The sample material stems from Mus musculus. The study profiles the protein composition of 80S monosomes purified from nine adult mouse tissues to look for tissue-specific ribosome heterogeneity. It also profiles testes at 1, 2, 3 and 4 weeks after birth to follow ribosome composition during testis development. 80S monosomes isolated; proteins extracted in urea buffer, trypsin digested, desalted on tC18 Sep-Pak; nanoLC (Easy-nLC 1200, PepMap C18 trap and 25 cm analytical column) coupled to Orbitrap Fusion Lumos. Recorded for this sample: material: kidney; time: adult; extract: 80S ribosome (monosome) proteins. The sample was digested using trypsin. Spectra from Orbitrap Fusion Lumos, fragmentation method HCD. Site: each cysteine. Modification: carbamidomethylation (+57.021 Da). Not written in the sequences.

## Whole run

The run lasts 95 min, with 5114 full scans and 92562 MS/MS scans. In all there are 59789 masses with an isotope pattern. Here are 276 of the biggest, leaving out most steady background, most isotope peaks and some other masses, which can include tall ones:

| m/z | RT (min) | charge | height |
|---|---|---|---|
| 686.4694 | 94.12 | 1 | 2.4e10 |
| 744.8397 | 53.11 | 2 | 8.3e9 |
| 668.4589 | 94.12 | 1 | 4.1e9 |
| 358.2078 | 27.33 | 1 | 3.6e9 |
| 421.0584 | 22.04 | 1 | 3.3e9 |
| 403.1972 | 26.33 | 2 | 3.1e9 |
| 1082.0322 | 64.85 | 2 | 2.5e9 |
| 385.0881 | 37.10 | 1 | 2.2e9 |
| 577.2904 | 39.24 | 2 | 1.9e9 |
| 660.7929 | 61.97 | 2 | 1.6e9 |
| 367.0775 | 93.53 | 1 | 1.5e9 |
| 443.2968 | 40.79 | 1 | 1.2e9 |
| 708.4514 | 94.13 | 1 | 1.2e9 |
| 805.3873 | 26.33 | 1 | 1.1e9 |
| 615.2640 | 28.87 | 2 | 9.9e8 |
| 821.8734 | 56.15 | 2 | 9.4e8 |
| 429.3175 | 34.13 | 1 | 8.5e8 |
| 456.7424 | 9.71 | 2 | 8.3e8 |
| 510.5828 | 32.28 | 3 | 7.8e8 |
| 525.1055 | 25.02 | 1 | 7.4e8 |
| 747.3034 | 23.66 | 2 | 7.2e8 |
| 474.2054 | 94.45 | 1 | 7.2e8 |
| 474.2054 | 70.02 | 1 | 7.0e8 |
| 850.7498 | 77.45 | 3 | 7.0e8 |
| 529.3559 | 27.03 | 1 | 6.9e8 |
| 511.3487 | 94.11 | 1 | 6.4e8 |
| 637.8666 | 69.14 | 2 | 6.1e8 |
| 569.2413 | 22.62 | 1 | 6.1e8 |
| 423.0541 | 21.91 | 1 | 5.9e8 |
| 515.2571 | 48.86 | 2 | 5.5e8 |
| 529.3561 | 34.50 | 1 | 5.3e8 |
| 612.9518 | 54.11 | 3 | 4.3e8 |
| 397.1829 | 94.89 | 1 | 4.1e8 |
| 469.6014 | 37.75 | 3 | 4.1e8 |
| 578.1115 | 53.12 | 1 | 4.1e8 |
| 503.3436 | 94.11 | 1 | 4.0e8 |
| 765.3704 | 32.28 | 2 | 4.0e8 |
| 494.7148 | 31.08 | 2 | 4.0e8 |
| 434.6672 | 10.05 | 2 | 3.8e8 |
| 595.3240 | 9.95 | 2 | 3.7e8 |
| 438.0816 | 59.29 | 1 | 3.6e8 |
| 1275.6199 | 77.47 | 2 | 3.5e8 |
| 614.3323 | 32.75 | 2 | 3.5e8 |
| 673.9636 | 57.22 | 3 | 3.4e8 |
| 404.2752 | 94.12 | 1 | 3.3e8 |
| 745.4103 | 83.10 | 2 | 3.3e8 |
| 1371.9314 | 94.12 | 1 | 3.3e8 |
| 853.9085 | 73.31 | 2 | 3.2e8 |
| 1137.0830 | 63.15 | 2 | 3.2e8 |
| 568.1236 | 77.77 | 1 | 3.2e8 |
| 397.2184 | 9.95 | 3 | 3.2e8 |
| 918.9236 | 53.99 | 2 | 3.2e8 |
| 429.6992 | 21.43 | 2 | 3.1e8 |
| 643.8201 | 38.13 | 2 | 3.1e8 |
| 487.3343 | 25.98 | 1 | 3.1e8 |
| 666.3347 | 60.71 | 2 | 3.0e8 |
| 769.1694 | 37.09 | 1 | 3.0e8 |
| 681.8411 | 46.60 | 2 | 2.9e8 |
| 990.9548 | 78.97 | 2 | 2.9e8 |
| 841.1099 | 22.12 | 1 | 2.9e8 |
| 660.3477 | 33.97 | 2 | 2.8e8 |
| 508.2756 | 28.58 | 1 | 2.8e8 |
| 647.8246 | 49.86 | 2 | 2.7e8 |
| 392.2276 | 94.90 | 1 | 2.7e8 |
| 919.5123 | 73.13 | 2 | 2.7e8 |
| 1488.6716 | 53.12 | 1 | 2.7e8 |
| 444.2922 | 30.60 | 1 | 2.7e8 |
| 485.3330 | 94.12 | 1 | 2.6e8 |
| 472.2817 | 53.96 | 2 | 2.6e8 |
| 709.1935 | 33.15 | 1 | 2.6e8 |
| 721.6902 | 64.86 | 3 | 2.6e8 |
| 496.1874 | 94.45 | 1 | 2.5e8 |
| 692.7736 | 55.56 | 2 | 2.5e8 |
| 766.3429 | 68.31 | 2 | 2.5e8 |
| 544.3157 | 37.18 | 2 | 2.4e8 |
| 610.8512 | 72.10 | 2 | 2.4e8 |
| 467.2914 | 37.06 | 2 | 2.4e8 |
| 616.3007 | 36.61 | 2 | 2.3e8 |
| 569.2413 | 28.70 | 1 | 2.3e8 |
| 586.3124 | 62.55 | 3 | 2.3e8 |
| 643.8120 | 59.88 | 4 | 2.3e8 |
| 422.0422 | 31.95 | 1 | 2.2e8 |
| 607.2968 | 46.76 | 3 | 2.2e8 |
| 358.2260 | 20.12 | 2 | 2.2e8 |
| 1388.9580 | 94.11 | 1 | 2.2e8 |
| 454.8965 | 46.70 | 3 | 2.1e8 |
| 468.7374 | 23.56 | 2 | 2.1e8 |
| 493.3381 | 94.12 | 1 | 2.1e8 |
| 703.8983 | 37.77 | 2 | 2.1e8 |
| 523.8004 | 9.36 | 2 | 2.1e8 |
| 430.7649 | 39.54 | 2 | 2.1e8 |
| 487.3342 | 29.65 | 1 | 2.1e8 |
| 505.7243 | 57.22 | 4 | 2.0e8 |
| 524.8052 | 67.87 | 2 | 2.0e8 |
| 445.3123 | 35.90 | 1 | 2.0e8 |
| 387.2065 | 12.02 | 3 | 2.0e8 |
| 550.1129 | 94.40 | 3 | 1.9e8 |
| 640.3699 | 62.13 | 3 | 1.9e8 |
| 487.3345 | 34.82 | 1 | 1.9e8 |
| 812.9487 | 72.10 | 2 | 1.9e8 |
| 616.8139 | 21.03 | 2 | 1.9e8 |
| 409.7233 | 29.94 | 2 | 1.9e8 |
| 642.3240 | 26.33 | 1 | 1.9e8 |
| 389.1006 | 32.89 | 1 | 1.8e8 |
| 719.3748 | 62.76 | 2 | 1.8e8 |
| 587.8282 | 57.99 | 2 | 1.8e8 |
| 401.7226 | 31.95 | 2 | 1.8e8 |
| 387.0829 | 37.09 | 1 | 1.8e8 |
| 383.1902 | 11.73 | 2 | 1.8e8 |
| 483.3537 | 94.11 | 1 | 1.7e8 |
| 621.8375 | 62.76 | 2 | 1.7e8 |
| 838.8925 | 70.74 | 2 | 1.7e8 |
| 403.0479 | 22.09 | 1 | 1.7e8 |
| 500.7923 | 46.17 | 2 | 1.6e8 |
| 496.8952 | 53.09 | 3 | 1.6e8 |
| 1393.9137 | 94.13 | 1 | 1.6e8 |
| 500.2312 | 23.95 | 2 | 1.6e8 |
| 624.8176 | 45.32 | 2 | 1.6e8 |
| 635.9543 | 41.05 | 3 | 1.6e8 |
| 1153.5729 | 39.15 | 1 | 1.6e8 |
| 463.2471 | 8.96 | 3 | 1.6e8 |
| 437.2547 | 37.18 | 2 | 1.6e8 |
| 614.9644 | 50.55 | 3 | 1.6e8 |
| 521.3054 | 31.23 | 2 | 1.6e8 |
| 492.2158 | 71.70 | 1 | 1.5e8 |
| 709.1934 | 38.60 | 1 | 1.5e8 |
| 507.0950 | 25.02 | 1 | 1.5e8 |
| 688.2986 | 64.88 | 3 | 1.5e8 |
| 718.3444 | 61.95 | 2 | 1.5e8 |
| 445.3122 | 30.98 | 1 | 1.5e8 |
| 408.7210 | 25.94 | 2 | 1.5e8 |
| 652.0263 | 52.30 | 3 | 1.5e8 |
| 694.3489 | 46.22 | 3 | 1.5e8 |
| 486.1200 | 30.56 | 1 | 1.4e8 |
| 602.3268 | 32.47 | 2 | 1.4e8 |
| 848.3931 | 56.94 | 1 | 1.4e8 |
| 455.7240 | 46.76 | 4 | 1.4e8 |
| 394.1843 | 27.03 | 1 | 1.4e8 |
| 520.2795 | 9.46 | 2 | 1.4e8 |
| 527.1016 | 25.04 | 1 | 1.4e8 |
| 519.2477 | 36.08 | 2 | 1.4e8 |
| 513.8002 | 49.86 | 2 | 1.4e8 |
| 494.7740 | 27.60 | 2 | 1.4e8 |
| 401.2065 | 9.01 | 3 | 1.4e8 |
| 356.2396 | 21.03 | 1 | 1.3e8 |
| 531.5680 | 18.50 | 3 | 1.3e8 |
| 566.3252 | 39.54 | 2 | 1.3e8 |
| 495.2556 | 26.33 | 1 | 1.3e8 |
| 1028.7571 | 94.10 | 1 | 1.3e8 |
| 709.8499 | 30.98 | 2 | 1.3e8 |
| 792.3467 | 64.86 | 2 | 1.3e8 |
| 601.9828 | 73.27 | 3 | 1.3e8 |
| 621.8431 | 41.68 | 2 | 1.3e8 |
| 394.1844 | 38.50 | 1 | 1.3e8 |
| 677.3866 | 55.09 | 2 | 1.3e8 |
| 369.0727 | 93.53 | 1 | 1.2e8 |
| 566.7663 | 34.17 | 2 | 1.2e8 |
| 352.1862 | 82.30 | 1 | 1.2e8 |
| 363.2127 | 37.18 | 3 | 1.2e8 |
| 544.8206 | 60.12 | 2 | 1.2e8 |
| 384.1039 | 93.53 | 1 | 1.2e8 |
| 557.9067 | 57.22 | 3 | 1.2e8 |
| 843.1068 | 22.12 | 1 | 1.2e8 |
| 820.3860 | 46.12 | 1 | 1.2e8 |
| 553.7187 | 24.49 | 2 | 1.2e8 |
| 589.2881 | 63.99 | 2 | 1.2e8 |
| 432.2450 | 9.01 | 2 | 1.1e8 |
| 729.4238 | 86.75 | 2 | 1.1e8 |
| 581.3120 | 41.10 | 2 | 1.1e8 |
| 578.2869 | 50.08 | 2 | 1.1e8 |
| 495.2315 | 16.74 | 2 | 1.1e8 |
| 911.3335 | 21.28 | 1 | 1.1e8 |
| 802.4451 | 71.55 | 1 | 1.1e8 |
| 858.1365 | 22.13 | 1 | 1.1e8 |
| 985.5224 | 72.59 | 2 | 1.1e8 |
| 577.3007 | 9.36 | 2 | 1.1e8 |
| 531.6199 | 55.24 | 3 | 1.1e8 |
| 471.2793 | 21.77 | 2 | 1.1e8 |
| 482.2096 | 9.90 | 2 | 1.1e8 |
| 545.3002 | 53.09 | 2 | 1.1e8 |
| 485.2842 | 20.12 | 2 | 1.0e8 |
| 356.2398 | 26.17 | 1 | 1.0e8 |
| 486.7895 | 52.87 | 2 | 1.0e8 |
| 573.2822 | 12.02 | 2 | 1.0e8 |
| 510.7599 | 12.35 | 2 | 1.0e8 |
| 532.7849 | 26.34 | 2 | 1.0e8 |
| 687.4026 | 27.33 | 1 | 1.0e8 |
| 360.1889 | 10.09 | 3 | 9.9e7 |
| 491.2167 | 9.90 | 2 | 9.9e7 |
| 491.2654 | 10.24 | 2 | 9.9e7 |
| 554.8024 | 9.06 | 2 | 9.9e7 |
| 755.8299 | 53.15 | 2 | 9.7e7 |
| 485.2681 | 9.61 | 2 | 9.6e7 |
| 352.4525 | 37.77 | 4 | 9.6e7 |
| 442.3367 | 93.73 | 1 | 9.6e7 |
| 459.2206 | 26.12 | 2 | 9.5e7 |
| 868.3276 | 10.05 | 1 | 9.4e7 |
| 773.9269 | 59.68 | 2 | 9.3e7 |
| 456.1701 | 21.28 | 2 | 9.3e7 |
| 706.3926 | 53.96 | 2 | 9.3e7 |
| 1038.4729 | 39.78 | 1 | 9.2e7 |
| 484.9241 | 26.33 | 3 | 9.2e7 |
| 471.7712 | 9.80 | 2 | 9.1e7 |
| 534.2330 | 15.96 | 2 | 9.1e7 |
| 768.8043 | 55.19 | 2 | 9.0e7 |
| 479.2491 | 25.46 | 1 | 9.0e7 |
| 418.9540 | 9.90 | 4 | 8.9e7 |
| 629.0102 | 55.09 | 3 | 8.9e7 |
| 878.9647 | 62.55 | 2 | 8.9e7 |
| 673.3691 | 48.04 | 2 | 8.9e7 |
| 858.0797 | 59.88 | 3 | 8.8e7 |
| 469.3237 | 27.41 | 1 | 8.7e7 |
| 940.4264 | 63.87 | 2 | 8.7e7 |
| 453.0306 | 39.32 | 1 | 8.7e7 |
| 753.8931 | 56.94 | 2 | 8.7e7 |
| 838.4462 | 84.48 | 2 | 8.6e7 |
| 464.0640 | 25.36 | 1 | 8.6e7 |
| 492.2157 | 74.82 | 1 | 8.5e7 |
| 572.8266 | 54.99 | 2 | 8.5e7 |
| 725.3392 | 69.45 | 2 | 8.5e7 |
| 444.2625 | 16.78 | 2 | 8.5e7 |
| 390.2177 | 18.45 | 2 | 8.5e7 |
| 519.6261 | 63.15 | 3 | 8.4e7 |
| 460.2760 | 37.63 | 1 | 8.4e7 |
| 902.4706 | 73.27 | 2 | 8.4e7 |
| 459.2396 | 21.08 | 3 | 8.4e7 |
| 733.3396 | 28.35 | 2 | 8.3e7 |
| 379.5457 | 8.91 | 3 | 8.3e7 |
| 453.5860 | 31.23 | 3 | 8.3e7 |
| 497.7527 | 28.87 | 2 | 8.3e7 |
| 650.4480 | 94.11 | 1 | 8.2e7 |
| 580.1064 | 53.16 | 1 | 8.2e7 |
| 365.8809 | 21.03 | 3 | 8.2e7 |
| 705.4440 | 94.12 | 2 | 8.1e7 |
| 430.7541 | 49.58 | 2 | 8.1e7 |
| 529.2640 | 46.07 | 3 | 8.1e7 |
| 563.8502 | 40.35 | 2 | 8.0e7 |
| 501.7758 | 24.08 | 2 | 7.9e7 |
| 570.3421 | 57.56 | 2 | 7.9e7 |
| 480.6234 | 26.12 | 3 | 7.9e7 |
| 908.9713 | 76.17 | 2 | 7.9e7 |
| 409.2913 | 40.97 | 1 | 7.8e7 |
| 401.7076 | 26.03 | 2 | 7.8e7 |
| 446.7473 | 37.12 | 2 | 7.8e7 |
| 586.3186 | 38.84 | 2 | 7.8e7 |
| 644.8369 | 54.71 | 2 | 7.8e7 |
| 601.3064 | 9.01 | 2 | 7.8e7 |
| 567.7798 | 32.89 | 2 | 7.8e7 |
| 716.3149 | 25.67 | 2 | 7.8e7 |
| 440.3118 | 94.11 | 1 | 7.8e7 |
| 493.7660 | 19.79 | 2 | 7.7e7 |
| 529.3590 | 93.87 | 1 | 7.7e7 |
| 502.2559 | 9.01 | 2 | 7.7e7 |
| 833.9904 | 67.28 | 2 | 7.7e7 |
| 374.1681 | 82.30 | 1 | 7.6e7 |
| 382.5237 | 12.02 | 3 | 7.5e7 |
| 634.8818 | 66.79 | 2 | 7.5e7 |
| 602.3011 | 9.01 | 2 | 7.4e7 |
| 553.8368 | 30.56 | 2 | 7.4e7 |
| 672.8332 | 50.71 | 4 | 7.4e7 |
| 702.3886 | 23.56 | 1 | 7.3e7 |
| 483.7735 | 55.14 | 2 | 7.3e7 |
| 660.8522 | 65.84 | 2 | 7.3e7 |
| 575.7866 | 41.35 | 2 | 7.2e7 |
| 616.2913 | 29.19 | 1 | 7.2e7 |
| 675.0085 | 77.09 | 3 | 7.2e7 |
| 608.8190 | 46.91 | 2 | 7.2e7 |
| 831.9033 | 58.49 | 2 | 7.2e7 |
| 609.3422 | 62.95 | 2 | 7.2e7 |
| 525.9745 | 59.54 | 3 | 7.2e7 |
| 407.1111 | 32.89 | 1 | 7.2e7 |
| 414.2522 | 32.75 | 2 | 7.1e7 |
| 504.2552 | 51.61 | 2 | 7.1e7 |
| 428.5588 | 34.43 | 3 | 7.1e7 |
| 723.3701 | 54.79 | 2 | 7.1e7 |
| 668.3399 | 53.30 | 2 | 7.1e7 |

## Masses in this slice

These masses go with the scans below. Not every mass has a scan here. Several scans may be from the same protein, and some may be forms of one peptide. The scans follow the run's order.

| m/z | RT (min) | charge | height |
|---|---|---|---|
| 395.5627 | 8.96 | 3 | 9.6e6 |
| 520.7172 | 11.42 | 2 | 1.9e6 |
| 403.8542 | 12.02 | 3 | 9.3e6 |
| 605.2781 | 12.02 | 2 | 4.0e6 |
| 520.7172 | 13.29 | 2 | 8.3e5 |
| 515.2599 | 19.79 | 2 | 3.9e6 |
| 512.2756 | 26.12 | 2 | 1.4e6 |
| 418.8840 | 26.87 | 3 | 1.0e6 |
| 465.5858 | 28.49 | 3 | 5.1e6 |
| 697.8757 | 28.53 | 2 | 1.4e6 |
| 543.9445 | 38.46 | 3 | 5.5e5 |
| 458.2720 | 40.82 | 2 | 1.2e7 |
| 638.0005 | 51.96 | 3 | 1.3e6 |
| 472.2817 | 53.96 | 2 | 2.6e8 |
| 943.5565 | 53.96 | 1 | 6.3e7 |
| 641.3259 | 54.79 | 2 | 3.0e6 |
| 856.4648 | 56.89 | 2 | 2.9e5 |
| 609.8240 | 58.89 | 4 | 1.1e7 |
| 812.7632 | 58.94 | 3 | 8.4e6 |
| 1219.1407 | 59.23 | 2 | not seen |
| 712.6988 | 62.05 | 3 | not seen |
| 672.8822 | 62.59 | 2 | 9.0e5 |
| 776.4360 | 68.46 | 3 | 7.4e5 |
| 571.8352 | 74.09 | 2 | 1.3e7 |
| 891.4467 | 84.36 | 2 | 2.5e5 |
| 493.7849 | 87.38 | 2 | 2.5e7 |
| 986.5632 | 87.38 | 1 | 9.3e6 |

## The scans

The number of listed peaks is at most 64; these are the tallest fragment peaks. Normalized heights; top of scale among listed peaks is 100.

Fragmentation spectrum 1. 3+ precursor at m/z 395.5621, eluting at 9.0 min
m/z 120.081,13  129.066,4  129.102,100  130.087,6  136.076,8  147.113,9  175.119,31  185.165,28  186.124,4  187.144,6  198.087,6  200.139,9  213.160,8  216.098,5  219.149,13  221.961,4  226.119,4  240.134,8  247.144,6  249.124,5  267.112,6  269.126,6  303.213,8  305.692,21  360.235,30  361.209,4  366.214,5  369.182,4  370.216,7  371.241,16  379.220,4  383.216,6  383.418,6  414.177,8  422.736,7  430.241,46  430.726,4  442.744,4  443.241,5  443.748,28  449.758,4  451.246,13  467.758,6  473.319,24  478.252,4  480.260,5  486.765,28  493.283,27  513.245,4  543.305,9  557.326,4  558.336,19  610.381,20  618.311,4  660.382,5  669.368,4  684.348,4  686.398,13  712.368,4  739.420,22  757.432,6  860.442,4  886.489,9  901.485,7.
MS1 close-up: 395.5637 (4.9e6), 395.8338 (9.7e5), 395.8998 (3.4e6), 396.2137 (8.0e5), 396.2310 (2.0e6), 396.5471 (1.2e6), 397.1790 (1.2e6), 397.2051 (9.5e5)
Ranked matches:
- VLAGSAQKPASR, 99%
From: Pyruvate dehydrogenase E1 component subunit alpha, somatic form, mitochondrial (Pdha1, P35486)
Marked peaks:
- 430.24: y4
- 175.12: y1
- 185.17: a2
- 486.77: y10^2
- 739.42: y7-H2O
- 558.34: y5
- 451.25: y9^2
- 686.40: y6
- 543.31: y11^2
- 213.16: b2
- 370.22: y7-H2O^2
- 901.49: y9
- 422.74: y8^2
- 198.09: internal AGS-H2O
- 757.43: y7
- 216.10: internal AGS
- 379.22: y7^2
- 478.25: y10-NH3^2
- 669.37: y6-NH3

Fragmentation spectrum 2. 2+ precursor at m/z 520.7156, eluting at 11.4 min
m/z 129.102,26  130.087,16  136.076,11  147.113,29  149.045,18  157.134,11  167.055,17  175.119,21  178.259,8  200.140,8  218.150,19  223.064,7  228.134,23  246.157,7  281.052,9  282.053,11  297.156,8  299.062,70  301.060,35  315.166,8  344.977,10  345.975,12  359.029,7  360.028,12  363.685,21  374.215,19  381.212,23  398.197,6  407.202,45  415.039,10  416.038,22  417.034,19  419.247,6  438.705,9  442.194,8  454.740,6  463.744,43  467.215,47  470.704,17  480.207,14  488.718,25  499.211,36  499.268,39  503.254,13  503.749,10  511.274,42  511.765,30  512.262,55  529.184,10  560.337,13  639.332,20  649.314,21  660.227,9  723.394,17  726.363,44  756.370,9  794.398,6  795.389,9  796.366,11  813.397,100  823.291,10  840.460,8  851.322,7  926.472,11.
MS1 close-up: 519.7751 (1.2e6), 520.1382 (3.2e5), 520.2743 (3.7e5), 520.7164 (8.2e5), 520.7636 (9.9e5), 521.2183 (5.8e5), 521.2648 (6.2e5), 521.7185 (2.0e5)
Ranked matches:
- (+43.01)-GGSM(+15.99)HMYAK, 85%
From: Pyruvate dehydrogenase E1 component subunit alpha, somatic form, mitochondrial (Pdha1, P35486)
Marked peaks:
- 512.26: y4
- 147.11: y1
- 129.10: y1-H2O
- 488.72: parent-CH4SO^2
- 381.21: y3
- 649.31: y5
- 218.15: y2
- 470.70: y8^2
- 130.09: y1-NH3
- 136.08: imm(Y)
- 823.29: b7
- 529.18: b5
- 438.71: y8-CH4SO^2
- 660.23: b6
- 442.19: y7^2
- 200.14: y2-H2O

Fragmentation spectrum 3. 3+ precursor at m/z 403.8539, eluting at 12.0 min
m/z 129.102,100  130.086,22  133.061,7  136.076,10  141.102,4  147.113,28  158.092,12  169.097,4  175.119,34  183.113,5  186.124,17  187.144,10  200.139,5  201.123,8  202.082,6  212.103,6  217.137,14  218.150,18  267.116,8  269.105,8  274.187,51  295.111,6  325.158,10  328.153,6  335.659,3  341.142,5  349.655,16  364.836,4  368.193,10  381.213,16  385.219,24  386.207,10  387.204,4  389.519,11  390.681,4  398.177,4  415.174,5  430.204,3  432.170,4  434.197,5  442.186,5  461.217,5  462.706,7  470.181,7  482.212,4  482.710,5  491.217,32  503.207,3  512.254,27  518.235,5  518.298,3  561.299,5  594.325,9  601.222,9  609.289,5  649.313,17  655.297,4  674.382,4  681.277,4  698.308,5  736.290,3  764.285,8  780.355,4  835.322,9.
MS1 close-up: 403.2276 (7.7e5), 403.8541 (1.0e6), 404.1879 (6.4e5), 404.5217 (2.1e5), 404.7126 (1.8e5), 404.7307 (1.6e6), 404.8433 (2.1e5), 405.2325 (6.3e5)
Against scan 2, the neutral mass is about 169.12 Da heavier. Recurring here: that scan's y1, y2, y3, y4 and y5. Shifted by that mass: that scan's b5 to 698.31 (b7 here).
Ranked matches:
- (+43.01)-GKGGSMHMYAK, 85%
From: Pyruvate dehydrogenase E1 component subunit alpha, somatic form, mitochondrial (Pdha1, P35486)
Marked peaks:
- 129.10: y1-H2O
- 491.22: y9^2
- 147.11: y1
- 512.25: y4
- 130.09: y1-NH3
- 218.15: y2
- 649.31: y5
- 381.21: y3
- 349.66: b7^2
- 325.16: y5^2
- 136.08: imm(Y)
- 201.12: y2-NH3
- 462.71: y8^2
- 212.10: b2-NH3
- 202.08: internal GGS
- 341.14: b7-NH3^2
- 415.17: b8^2
- 434.20: y7^2
- 200.14: y2-H2O
- 698.31: b7
- 398.18: parent-NH3^3
- 681.28: b7-NH3
- 390.68: y6^2
- 482.21: y9-H2O^2
- 432.17: internal HMY
- 780.36: y6
- 430.20: b5
- 503.21: internal HMYA

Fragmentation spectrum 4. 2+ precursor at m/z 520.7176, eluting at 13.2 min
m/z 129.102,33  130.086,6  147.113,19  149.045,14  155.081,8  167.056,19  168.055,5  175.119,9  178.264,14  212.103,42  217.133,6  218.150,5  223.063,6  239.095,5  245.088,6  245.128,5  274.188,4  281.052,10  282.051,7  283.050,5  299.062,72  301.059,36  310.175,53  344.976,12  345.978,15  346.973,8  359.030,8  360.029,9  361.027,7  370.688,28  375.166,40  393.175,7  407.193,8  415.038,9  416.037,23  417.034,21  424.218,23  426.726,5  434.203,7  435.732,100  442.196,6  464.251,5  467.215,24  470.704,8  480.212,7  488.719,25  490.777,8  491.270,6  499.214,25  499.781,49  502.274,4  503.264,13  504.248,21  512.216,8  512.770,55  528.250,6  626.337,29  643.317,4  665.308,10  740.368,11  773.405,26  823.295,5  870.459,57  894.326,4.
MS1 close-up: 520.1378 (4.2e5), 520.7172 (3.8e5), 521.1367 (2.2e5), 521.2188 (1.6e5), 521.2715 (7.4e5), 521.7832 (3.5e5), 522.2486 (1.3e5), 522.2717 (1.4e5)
Ranked matches:
- (+43.01)-GGSMHM(+15.99)YAK, 35%
From: Pyruvate dehydrogenase E1 component subunit alpha, somatic form, mitochondrial (Pdha1, P35486), if the peptide is right
Marked peaks:
- 129.10: y1-H2O
- 488.72: parent-CH4SO^2
- 147.11: y1
- 665.31: y5
- 470.70: y8^2
- 528.25: y4
- 245.09: b3
- 130.09: y1-NH3
- 442.20: y7^2
- 823.30: b7
- 464.25: y4-CH4SO
- 218.15: y2
- 894.33: b8

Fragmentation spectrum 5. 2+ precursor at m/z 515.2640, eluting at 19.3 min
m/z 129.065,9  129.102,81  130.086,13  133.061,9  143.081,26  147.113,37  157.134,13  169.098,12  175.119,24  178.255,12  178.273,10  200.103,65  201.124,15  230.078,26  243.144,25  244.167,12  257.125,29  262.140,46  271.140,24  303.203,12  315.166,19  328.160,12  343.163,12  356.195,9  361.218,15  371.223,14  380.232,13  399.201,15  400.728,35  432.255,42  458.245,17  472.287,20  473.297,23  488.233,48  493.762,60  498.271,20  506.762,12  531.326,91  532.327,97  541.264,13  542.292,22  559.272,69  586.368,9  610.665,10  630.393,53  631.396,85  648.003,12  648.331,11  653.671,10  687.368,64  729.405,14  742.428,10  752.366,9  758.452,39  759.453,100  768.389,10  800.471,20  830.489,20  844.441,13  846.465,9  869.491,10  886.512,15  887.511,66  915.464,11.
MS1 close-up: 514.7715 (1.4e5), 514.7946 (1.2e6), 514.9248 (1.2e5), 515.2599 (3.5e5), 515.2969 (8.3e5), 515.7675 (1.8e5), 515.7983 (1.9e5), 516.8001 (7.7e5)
Ranked matches:
- (+43.01)-ADIKAPEDK, 85%
From: ATP synthase F(1) complex subunit gamma, mitochondrial (Atp5f1c, Q91VR2)
Marked peaks:
- 129.10: y1-H2O
- 559.27: y5
- 687.37: y6
- 488.23: y4
- 262.14: y2
- 147.11: y1
- 400.73: y7^2
- 230.08: b2
- 542.29: b5
- 315.17: a3
- 458.25: y8^2
- 130.09: y1-NH3
- 541.26: y5-H2O
- 343.16: b3
- 768.39: b7

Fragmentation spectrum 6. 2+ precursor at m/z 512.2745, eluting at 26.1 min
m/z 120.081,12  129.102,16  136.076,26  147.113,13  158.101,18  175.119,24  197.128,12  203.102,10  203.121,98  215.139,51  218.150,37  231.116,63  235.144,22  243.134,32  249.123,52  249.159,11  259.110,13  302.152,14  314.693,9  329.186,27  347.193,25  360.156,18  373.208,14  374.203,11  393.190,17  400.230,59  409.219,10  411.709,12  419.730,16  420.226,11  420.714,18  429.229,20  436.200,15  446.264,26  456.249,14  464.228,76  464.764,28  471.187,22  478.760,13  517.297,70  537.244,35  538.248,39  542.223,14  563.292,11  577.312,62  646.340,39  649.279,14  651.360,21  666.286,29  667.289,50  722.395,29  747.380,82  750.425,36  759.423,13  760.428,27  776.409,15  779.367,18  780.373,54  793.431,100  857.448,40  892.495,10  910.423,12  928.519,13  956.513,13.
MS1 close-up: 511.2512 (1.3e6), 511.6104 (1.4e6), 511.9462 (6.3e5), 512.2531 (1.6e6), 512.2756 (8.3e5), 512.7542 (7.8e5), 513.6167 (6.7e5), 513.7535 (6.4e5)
Ranked matches:
- MVAAAK(+43.01)YAR, 90%
From: ATP synthase F(1) complex subunit gamma, mitochondrial (Atp5f1c, Q91VR2)
Marked peaks:
- 793.43: y7
- 203.12: a2
- 231.12: b2
- 722.40: y6
- 136.08: imm(Y)
- 175.12: y1
- 651.36: y5
- 776.41: y7-NH3
- 302.15: b3
- 563.29: y4-NH3
- 892.50: y8
- 409.22: y3

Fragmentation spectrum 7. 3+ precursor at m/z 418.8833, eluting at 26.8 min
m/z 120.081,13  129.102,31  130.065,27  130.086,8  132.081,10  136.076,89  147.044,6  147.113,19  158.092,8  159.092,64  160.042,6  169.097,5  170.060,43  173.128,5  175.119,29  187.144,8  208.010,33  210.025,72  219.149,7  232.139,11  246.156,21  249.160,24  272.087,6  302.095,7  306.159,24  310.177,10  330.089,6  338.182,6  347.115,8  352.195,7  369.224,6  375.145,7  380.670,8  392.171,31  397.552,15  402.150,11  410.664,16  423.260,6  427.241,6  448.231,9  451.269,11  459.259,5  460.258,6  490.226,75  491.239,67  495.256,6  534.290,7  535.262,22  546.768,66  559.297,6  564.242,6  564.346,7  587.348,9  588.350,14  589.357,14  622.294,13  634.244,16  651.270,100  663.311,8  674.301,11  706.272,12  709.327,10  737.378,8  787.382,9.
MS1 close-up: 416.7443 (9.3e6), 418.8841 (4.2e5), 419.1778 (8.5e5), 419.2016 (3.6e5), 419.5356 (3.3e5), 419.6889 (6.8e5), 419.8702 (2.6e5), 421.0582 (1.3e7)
Ranked matches:
- M(+15.99)ELKADQLYK, 90%
From: Pyruvate dehydrogenase E1 component subunit alpha, somatic form, mitochondrial (Pdha1, P35486) (or a close relative)
Marked peaks:
- 136.08: imm(Y)
- 129.10: y1-H2O
- 147.11: y1
- 397.55: parent-CH4SO^3
- 310.18: y2
- 737.38: y6
- 130.09: y1-NH3
- 534.29: y4-NH3
- 423.26: y3

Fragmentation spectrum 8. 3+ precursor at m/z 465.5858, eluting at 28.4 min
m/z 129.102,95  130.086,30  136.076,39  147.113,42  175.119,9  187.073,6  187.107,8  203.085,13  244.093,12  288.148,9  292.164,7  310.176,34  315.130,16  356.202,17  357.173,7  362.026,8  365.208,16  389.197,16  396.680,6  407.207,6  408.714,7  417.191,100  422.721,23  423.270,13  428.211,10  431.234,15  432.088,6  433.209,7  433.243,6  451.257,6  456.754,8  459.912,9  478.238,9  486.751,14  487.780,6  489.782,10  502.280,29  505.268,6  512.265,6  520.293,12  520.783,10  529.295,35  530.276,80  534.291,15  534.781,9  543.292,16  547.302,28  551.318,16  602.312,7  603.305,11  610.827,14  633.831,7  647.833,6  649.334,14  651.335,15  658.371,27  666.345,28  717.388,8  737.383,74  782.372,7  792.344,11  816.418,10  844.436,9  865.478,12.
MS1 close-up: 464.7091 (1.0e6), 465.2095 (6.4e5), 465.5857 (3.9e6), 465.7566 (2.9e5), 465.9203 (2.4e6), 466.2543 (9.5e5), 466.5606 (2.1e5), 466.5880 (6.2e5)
Compared with scan 7, the neutral mass is about 140.11 Da heavier. The peaks in common include that scan's y1, y2 and y6.
Ranked matches:
- RMELKADQLYK, 99%
From: Pyruvate dehydrogenase E1 component subunit alpha, somatic form, mitochondrial (Pdha1, P35486) (or a close relative)
Marked peaks:
- 417.19: b3
- 129.10: y1-H2O
- 530.28: b4
- 737.38: y6
- 147.11: y1
- 136.08: imm(Y)
- 310.18: y2
- 130.09: y1-NH3
- 502.28: a4
- 666.35: y5
- 658.37: b5
- 422.72: b7^2
- 356.20: b6-H2O^2
- 389.20: a3
- 365.21: b6^2
- 551.32: y4
- 315.13: internal ADQ
- 543.29: b9^2
- 534.29: y4-NH3
- 610.83: y10-H2O^2
- 486.75: b8^2
- 244.09: internal DQ
- 865.48: y7
- 489.78: y8^2
- 428.21: internal ADQL
- 288.15: b2
- 844.44: b7
- 534.78: b9-NH3^2
- 459.91: parent-NH3^3
- 478.24: b8-NH3^2
- 292.16: y2-H2O
- 187.07: internal AD
- 433.24: y7^2
- 512.27: b4-H2O

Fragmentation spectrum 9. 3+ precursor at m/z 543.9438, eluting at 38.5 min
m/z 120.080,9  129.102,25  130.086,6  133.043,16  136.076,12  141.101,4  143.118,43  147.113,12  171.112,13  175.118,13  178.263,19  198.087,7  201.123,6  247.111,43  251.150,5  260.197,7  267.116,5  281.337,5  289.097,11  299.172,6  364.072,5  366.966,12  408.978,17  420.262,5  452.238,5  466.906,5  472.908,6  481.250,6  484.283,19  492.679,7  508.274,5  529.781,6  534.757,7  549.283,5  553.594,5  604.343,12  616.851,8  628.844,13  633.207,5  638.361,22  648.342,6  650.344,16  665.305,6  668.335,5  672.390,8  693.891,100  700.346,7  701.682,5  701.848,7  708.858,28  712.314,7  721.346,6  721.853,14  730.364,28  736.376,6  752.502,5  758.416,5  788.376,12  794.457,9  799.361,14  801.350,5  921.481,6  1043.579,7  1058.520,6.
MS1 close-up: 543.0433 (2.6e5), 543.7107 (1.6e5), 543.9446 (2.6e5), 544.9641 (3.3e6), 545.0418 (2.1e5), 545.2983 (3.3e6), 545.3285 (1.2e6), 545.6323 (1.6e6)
Ranked matches:
- GLCGAIHSSVAK(+43.01)QMK, 35%
From: ATP synthase F(1) complex subunit gamma, mitochondrial (Atp5f1c, Q91VR2), if the peptide is right
Marked peaks:
- 143.12: a2
- 730.36: y13^2
- 129.10: y1-H2O
- 650.34: y12^2
- 133.04: imm(C(cam))
- 721.85: y13-NH3^2
- 171.11: b2
- 147.11: y1
- 289.10: internal CGA
- 1058.52: y9
- 721.35: y13-H2O^2
- 648.34: y5
- 529.78: y9^2
- 921.48: y8
- 130.09: y1-NH3
- 668.34: b13-NH3^2
- 452.24: y8-H2O^2

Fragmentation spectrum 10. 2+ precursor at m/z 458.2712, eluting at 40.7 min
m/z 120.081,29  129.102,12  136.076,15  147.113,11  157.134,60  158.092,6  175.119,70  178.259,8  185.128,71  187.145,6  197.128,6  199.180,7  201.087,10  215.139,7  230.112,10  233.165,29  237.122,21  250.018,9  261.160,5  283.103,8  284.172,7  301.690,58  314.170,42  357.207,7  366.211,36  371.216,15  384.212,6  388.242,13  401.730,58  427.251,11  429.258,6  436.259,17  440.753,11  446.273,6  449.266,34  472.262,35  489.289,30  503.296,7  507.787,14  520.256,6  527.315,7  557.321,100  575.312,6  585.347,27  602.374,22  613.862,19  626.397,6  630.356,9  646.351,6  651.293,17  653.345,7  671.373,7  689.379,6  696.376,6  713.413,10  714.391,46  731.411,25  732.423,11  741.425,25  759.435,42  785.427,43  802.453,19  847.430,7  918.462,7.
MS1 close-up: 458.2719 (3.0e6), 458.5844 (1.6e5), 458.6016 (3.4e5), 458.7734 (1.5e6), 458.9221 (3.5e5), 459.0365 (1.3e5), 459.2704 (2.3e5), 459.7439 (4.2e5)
Ranked matches:
- LAELTGRR, 99%
From: Pyruvate dehydrogenase E1 component subunit alpha, somatic form, mitochondrial (Pdha1, P35486)
Marked peaks:
- 185.13: b2
- 175.12: y1
- 157.13: a2
- 401.73: y7^2
- 301.69: y5^2
- 714.39: y6-NH3
- 785.43: y7-NH3
- 314.17: b3
- 366.21: y6^2
- 472.26: y4-NH3
- 449.27: parent-H2O^2
- 489.29: y4
- 585.35: y5-NH3
- 731.41: y6
- 741.43: b7
- 602.37: y5
- 802.45: y7
- 371.22: b7^2
- 388.24: y3
- 427.25: b4
- 201.09: internal AE
- 215.14: internal LT
- 357.21: y6-H2O^2
- 158.09: y1-NH3
- 187.15: internal LT-CO
- 197.13: internal LT-H2O

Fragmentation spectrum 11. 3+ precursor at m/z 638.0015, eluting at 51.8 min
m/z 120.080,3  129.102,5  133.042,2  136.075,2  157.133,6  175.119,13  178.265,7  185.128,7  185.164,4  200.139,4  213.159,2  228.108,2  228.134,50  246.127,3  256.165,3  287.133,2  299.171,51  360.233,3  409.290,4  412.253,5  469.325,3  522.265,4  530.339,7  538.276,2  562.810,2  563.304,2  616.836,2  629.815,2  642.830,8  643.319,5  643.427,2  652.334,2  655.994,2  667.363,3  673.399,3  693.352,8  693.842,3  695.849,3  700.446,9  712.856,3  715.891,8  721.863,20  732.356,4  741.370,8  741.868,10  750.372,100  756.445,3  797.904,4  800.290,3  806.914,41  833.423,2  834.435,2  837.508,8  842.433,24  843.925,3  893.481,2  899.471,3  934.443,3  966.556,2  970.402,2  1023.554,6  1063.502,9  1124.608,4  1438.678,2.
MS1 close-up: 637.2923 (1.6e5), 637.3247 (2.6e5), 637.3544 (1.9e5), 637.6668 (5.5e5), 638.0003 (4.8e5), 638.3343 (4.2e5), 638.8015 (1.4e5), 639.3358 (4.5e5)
Ranked matches:
- IALGGVCDQSDIRGHRR isolated at M+2, 45%
From: Lon protease homolog 2, peroxisomal (Lonp2, Q9DBN5), if the peptide is right
Marked peaks:
- 721.86: b14^2
- 175.12: y1
- 693.35: b13^2
- 185.13: b2
- 157.13: a2
- 412.25: b5
- 1124.61: y9
- 712.86: b14-H2O^2
- 562.81: y9^2
- 133.04: imm(C(cam))

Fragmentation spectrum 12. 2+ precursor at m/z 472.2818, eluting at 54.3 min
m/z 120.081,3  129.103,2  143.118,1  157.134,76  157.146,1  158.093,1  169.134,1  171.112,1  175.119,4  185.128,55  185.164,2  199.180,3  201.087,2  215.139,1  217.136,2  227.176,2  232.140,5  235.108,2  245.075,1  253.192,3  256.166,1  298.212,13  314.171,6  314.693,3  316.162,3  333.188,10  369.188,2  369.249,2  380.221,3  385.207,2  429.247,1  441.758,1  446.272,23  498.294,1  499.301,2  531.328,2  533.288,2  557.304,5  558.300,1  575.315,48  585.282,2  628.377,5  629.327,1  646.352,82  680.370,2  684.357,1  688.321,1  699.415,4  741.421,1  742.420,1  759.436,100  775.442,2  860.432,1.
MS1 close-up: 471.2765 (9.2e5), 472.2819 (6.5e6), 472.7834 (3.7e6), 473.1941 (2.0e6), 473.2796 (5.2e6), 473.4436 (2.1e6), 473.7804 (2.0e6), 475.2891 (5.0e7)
Ranked matches:
- AILAELTGR, 99%
From: Pyruvate dehydrogenase E1 component subunit alpha, somatic form, mitochondrial (Pdha1, P35486)
Marked peaks:
- 759.44: y7
- 646.35: y6
- 157.13: a2
- 185.13: b2
- 575.32: y5
- 446.27: y4
- 298.21: b3
- 333.19: y3
- 314.17: internal LAE
- 557.30: y5-H2O
- 232.14: y2
- 175.12: y1
- 316.16: y3-NH3
- 380.22: y7^2
- 199.18: internal IL-CO
- 369.25: b4
- 201.09: internal AE
- 227.18: internal IL
- 498.29: b5
- 429.25: y4-NH3
- 741.42: y7-H2O
- 158.09: y1-NH3
- 215.14: internal LT
- 629.33: y6-NH3

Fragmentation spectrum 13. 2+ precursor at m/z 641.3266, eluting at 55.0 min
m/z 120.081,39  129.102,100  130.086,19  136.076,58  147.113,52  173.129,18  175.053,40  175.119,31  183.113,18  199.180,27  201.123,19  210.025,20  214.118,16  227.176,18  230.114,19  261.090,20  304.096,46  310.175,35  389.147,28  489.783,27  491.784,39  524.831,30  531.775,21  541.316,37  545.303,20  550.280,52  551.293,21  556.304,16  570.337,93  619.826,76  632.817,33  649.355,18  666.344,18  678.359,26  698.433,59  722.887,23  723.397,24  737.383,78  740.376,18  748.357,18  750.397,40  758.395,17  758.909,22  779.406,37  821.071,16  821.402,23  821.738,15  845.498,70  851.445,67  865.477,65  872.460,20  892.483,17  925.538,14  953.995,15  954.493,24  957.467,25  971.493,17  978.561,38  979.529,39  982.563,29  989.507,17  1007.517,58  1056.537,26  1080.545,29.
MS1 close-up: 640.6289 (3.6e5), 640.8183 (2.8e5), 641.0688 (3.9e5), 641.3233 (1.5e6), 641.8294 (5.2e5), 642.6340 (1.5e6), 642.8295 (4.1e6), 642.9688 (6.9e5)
Compared with scan 7, this peptide measures about 27.01 Da heavier. The peaks in common include that scan's y1, y2 and y6.
Ranked matches:
- (+43.01)-MELKADQLYK, 90%
From: Pyruvate dehydrogenase E1 component subunit alpha, somatic form, mitochondrial (Pdha1, P35486) (or a close relative)
Marked peaks:
- 129.10: y1-H2O
- 737.38: y6
- 865.48: y7
- 136.08: imm(Y)
- 147.11: y1
- 304.10: b2
- 175.05: b1
- 978.56: y8
- 310.18: y2
- 632.82: parent-NH3^2
- 489.78: y8^2
- 545.30: y9-H2O^2
- 130.09: y1-NH3
- 666.34: y5

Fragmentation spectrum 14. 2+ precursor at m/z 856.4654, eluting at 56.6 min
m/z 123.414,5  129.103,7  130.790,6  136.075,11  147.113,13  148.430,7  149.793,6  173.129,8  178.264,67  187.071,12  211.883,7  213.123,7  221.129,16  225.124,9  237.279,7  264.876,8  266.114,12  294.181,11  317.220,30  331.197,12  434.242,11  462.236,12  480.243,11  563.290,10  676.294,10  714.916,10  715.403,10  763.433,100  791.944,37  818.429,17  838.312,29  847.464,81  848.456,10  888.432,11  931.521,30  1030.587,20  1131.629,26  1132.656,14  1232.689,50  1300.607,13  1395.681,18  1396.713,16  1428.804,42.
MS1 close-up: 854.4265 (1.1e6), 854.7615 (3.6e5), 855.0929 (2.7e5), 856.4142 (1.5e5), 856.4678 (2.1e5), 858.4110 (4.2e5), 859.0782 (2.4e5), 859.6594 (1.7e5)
Ranked matches:
- EGPPVTTVLTREDGLK, 99%
From: Pyruvate dehydrogenase E1 component subunit alpha, somatic form, mitochondrial (Pdha1, P35486)
Marked peaks:
- 763.43: y14^2
- 847.46: parent-H2O^2
- 1232.69: y11
- 1428.80: y13
- 791.94: y15^2
- 931.52: y8
- 317.22: y3
- 1131.63: y10
- 1030.59: y9
- 818.43: y7
- 147.11: y1
- 462.24: b5-H2O
- 187.07: b2
- 266.11: b3-H2O
- 294.18: internal PPV
- 480.24: b5
- 563.29: b6-H2O
- 129.10: y1-H2O

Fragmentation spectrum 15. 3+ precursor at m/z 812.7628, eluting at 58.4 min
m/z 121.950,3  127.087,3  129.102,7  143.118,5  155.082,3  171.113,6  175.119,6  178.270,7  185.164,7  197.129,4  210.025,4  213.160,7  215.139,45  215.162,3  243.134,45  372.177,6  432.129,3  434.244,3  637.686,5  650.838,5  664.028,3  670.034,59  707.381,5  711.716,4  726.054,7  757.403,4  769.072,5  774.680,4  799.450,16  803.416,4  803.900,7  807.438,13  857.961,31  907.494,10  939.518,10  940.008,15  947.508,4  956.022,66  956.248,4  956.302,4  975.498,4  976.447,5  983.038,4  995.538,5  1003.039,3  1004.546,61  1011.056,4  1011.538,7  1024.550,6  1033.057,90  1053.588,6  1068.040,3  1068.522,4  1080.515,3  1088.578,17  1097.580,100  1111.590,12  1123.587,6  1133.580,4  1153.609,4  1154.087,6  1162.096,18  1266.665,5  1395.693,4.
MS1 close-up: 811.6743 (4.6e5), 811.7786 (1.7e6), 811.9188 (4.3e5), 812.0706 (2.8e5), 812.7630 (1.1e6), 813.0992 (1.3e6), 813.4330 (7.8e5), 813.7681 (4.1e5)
Ranked matches:
- LEEGPPVTTVLTREDGLKYYR, 99%
From: Pyruvate dehydrogenase E1 component subunit alpha, somatic form, mitochondrial (Pdha1, P35486)
Marked peaks:
- 1097.58: y19^2
- 1033.06: y18^2
- 956.02: y16^2
- 1004.55: y17^2
- 243.13: b2
- 215.14: a2
- 857.96: y14^2
- 1162.10: y20^2
- 1088.58: y19-H2O^2
- 799.45: y6
- 807.44: y13^2
- 907.49: y15^2
- 213.16: internal VL
- 185.16: internal VL-CO
- 171.11: internal GL
- 372.18: b3
- 1024.55: y18-NH3^2
- 175.12: y1
- 143.12: internal GL-CO
- 995.54: y17-H2O^2
- 707.38: y11^2
- 650.84: y10^2
- 947.51: y16-NH3^2
- 197.13: internal PV
- 127.09: internal GP-CO
- 155.08: internal GP

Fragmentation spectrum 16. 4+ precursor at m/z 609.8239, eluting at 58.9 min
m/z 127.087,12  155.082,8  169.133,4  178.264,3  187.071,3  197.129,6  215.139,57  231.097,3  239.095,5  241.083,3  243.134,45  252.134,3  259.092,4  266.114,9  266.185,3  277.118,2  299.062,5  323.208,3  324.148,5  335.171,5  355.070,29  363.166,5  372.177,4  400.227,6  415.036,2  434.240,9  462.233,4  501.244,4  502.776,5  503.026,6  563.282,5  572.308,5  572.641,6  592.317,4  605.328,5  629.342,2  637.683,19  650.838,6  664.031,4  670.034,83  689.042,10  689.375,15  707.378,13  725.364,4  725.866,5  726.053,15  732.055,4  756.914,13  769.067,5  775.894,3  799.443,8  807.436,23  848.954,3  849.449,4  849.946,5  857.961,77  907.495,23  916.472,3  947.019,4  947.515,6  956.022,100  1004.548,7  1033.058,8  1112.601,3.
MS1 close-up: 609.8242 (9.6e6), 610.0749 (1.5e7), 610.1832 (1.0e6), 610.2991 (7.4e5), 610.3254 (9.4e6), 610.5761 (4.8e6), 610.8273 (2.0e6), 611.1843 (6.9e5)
Same neutral mass as scan 15, at another charge. Recurring here: that scan's y10^2, y11^2, y13^2, y14^2, y15^2, y16^2, y17^2 and y18^2.
Ranked matches:
- LEEGPPVTTVLTREDGLKYYR, 99%
From: Pyruvate dehydrogenase E1 component subunit alpha, somatic form, mitochondrial (Pdha1, P35486)
Marked peaks:
- 956.02: y16^2
- 670.03: y17^3
- 857.96: y14^2
- 215.14: a2
- 243.13: b2
- 907.50: y15^2
- 807.44: y13^2
- 637.68: y16^3
- 689.38: y18^3 isotope
- 707.38: y11^2
- 756.91: y12^2
- 127.09: internal GP-CO
- 689.04: y18^3
- 799.44: y6
- 155.08: internal GP
- 1033.06: y18^2
- 1004.55: y17^2
- 947.52: y16-NH3^2
- 197.13: internal PV
- 400.23: y6^2
- 650.84: y10^2
- 572.64: y14^3 isotope
- 849.95: y14-NH3^2 isotope
- 605.33: y15^3
- 572.31: y14^3
- 169.13: internal PV-CO
- 947.02: y16-H2O^2
- 732.06: y19^3
- 849.45: y14-NH3^2
- 259.09: internal EE
- 372.18: b3
- 501.24: y3
- 241.08: internal EE-H2O
- 252.13: internal GPP
- 231.10: internal EE-CO
- 848.95: y14-H2O^2
- 187.07: internal EG
- 629.34: y4

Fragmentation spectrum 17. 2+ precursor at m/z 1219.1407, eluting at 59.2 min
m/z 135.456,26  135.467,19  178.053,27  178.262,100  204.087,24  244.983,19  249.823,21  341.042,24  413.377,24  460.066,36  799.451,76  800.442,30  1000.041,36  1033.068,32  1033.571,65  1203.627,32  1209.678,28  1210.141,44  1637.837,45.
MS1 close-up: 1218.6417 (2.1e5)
Ranked matches:
- LEEGPPVTTVLTREDGLKYYR isolated at M+1, 60%
From: Pyruvate dehydrogenase E1 component subunit alpha, somatic form, mitochondrial (Pdha1, P35486), if the peptide is right
Marked peaks:
- 799.45: y6
- 1033.57: y18^2 isotope
- 1637.84: b15
- 1210.14: parent-NH3^2
- 1033.07: y18^2

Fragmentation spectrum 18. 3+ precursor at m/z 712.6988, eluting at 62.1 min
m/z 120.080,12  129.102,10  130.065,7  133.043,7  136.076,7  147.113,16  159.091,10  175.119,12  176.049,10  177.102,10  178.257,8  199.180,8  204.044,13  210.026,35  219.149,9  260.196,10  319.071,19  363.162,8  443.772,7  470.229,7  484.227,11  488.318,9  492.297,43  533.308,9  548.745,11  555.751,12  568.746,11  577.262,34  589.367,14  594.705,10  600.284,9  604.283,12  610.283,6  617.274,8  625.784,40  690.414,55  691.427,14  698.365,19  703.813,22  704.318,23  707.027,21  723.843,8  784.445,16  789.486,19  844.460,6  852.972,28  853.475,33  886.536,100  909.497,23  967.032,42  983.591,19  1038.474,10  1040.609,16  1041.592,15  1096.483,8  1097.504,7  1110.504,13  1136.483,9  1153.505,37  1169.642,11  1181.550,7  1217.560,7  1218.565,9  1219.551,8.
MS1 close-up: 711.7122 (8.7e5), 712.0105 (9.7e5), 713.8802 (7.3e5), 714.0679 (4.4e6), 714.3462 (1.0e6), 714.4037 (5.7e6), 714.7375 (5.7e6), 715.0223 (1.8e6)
Ranked matches:
- (+43.01)-CDLHRLEEGPPVTTVLTR, 90%
From: Pyruvate dehydrogenase E1 component subunit alpha, somatic form, mitochondrial (Pdha1, P35486)
Marked peaks:
- 886.54: y8
- 690.41: y6
- 492.30: y9^2
- 967.03: y17^2
- 625.78: b10^2
- 1153.51: b9
- 577.26: b9^2
- 853.48: y15^2 isotope
- 852.97: y15^2
- 707.03: parent-NH3^3
- 983.59: y9
- 319.07: b2
- 789.49: y7
- 784.45: y14^2
- 1040.61: y10
- 589.37: y5
- 204.04: b1
- 175.12: y1
- 484.23: b7^2
- 1169.64: y11
- 548.75: b8^2
- 568.75: b9-NH3^2
- 176.05: a1
- 1136.48: b9-NH3
- 488.32: y4
- 363.16: b5^2
- 617.27: b10-NH3^2
- 723.84: b12^2
- 1096.48: b8
- 133.04: imm(C(cam))
- 443.77: y8^2
- 844.46: y15-NH3^2

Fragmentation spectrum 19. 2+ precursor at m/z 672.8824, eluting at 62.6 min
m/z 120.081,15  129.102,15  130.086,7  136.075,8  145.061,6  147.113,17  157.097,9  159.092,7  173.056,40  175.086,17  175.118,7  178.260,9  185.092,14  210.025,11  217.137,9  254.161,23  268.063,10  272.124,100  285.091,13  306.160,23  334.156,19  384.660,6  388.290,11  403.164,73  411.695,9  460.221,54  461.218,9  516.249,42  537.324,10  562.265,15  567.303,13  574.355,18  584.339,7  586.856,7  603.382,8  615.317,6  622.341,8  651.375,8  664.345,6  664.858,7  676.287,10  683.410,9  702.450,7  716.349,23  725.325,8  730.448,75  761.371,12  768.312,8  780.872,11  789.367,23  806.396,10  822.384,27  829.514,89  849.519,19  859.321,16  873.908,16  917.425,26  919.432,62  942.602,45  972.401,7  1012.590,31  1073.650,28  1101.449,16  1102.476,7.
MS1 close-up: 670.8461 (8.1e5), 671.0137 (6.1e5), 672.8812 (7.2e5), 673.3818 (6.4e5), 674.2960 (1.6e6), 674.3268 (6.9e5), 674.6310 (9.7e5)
Ranked matches:
- (+43.01)-EVMIVGVGEKIK, 90%
From: ATP synthase F(1) complex subunit gamma, mitochondrial (Atp5f1c, Q91VR2)
Marked peaks:
- 272.12: b2
- 829.51: y8
- 730.45: y7
- 403.16: b3
- 942.60: y9
- 516.25: b4
- 173.06: b1
- 1073.65: y10
- 574.36: y5
- 147.11: y1
- 129.10: y1-H2O
- 388.29: y3
- 537.32: y10^2
- 157.10: internal VG
- 586.86: y11^2
- 130.09: y1-NH3
- 615.32: b5
- 145.06: a1

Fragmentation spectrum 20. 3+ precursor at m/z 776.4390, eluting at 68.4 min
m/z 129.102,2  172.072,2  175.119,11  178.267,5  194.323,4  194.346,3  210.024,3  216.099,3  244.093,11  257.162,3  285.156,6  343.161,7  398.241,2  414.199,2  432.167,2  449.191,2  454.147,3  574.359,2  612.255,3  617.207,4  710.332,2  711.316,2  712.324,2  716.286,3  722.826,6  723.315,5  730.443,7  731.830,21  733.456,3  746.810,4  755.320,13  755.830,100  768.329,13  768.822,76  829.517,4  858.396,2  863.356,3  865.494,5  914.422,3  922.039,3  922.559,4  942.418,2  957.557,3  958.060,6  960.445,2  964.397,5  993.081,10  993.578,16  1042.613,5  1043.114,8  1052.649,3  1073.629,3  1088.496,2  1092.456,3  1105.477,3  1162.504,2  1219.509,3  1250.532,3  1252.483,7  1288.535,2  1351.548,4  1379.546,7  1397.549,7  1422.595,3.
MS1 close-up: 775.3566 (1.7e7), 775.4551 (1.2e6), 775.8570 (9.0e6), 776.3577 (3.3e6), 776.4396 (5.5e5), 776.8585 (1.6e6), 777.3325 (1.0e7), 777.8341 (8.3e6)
Against scan 19, the neutral mass is about 982.54 Da heavier. The peaks in common include scan 19's y5, y7, y8 and y10.
Ranked matches:
- NEVAALTAAGKEVMIVGVGEKIK, 90%
From: ATP synthase F(1) complex subunit gamma, mitochondrial (Atp5f1c, Q91VR2)
Marked peaks:
- 993.58: y20^2 isotope
- 244.09: b2
- 993.08: y20^2
- 1043.11: y21^2 isotope
- 343.16: b3
- 730.44: y7
- 865.49: y17^2
- 1042.61: y21^2
- 829.52: y8
- 216.10: a2
- 922.04: y18^2
- 1073.63: y10
- 957.56: y19^2
- 574.36: y5
- 414.20: b4
- 129.10: y1-H2O

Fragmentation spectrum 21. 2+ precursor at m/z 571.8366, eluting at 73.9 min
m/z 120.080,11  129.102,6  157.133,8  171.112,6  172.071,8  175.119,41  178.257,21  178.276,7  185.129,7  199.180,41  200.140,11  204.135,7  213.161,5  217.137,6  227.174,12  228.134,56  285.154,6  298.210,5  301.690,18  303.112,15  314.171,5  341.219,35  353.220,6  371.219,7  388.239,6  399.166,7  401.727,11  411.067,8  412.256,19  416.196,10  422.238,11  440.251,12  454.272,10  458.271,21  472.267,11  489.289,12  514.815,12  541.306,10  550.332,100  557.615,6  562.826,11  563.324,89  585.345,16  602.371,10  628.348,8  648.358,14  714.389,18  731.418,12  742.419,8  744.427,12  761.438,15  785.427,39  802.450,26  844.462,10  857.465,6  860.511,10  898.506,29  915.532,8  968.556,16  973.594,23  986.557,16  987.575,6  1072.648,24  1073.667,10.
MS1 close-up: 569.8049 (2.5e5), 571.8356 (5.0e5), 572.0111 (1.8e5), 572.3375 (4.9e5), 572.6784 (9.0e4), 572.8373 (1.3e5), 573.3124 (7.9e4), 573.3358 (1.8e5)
Against scan 10, this peptide measures about 227.13 Da heavier. The peaks in common include that scan's y1, y3, y4, y5, y5^2, y6, y7 and y7^2. Moved by the same mass: that scan's b2 to 412.26 (b4 here), b3 to 541.31 (b5 here), b7 to 968.56 (b9 here).
Ranked matches:
- (+43.01)-AILAELTGRR, 90%
From: Pyruvate dehydrogenase E1 component subunit alpha, somatic form, mitochondrial (Pdha1, P35486)
Marked peaks:
- 563.32: parent-NH3^2
- 228.13: b2
- 175.12: y1
- 199.18: internal IL-CO
- 785.43: y7-NH3
- 341.22: b3
- 898.51: y8-NH3
- 802.45: y7
- 458.27: y8^2
- 412.26: b4
- 301.69: y5^2
- 714.39: y6-NH3
- 968.56: b9
- 585.35: y5-NH3
- 227.17: internal IL
- 514.82: y9^2
- 489.29: y4
- 731.42: y6
- 401.73: y7^2
- 472.27: y4-NH3
- 562.83: parent-H2O^2
- 200.14: a2
- 602.37: y5
- 541.31: b5
- 157.13: internal LA-CO
- 915.53: y8
- 185.13: internal LA
- 371.22: y3-NH3
- 388.24: y3
- 314.17: internal LAE
- 298.21: internal ILA

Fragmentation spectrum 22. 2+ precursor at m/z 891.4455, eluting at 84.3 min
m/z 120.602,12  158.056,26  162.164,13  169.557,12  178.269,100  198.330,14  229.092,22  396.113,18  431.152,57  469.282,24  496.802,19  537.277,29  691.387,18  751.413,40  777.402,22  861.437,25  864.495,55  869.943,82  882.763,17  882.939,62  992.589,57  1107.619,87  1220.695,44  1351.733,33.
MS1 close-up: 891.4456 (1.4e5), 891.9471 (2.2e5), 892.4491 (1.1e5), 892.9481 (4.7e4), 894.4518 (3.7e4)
Ranked matches:
- (+43.01)-NASDMIDKLTLTFNR, 85%
From: ATP synthase F(1) complex subunit gamma, mitochondrial (Atp5f1c, Q91VR2)
Marked peaks:
- 1107.62: y9
- 882.94: parent-NH3^2
- 431.15: b4
- 992.59: y8
- 864.50: y7
- 1220.70: y10
- 751.41: y6
- 1351.73: y11
- 537.28: y4
- 158.06: b1
- 777.40: y13^2
- 229.09: b2
- 496.80: y8^2

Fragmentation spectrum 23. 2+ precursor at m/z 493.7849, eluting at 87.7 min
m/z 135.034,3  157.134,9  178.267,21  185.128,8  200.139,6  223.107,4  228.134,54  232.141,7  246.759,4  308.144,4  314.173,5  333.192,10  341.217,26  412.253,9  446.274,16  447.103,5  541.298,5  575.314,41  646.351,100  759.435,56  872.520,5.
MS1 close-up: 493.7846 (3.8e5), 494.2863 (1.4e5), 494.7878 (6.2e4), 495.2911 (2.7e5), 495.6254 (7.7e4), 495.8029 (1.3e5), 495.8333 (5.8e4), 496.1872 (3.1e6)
Against scan 12, the neutral mass is about 43.01 Da heavier. Shared peaks include that scan's y2, y3, y4, y5, y6 and y7. Shifted by that mass: that scan's b2 to 228.13, b3 to 341.22, b4 to 412.25, b5 to 541.30.
Ranked matches:
- (+43.01)-AILAELTGR, 85%
From: Pyruvate dehydrogenase E1 component subunit alpha, somatic form, mitochondrial (Pdha1, P35486)
Marked peaks:
- 646.35: y6
- 759.44: y7
- 228.13: b2
- 575.31: y5
- 341.22: b3
- 446.27: y4
- 333.19: y3
- 157.13: internal LA-CO
- 412.25: b4
- 185.13: internal LA
- 232.14: y2
- 200.14: a2
- 872.52: y8
- 541.30: b5
- 314.17: internal LAE

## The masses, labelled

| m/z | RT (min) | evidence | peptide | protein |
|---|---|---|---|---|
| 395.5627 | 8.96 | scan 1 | VLAGSAQKPASR | Pdha1 |
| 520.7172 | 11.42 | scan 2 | (+43.01)-GGSM(+15.99)HMYAK | Pdha1 |
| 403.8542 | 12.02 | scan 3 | (+43.01)-GKGGSMHMYAK | Pdha1 |
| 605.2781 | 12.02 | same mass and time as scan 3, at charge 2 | (+43.01)-GKGGSMHMYAK | Pdha1 |
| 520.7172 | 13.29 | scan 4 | (+43.01)-GGSMHM(+15.99)YAK (only a guess) | Pdha1, if the peptide is right |
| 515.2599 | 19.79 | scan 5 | (+43.01)-ADIKAPEDK | Atp5f1c |
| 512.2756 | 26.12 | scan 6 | MVAAAK(+43.01)YAR | Atp5f1c |
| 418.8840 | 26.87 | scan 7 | M(+15.99)ELKADQLYK | Pdha1 (or a close relative) |
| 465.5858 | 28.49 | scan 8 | RMELKADQLYK | Pdha1 (or a close relative) |
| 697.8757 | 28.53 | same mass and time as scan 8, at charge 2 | RMELKADQLYK | Pdha1 (or a close relative) |
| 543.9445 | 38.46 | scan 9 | GLCGAIHSSVAK(+43.01)QMK (only a guess) | Atp5f1c, if the peptide is right |
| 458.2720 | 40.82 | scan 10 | LAELTGRR | Pdha1 |
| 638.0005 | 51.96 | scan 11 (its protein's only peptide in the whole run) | IALGGVCDQSDIRGHRR isolated at M+2 (only a guess) | Lonp2, if the peptide is right (rests on one peptide) |
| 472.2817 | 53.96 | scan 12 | AILAELTGR | Pdha1 |
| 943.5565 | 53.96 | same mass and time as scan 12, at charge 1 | AILAELTGR | Pdha1 |
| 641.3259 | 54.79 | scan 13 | (+43.01)-MELKADQLYK | Pdha1 (or a close relative) |
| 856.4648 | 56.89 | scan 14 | EGPPVTTVLTREDGLK | Pdha1 |
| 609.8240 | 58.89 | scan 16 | LEEGPPVTTVLTREDGLKYYR | Pdha1 |
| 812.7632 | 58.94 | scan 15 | LEEGPPVTTVLTREDGLKYYR | Pdha1 |
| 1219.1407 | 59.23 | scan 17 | LEEGPPVTTVLTREDGLKYYR isolated at M+1 (uncertain) | Pdha1, if the peptide is right |
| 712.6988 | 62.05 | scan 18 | (+43.01)-CDLHRLEEGPPVTTVLTR | Pdha1 |
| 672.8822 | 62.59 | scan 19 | (+43.01)-EVMIVGVGEKIK | Atp5f1c |
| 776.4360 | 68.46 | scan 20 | NEVAALTAAGKEVMIVGVGEKIK | Atp5f1c |
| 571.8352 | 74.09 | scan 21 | (+43.01)-AILAELTGRR | Pdha1 |
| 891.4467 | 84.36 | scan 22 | (+43.01)-NASDMIDKLTLTFNR | Atp5f1c |
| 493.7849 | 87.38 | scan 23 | (+43.01)-AILAELTGR | Pdha1 |
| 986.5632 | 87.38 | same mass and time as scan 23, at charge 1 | (+43.01)-AILAELTGR | Pdha1 |

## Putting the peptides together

- Scans 1, 2, 3, 7, 8, 10, 12, 13, 14, 15, 16, 18, 21 and 23: 11 peptides of Pyruvate dehydrogenase E1 component subunit alpha, somatic form, mitochondrial (Pdha1, P35486). These scans cover residues 11-22, 41-66, 73-83, 133-142 and 148-158 of its 390 residues. 2 of the peptides could also come from a close relative. Scans 4 and 17 may belong here too.
- Scans 5, 6, 19, 20 and 22: 5 peptides of ATP synthase F(1) complex subunit gamma, mitochondrial (Atp5f1c, Q91VR2). These scans cover residues 50-58, 80-88, 116-138 and 263-277 of its 298 residues. Scan 9 may belong here too.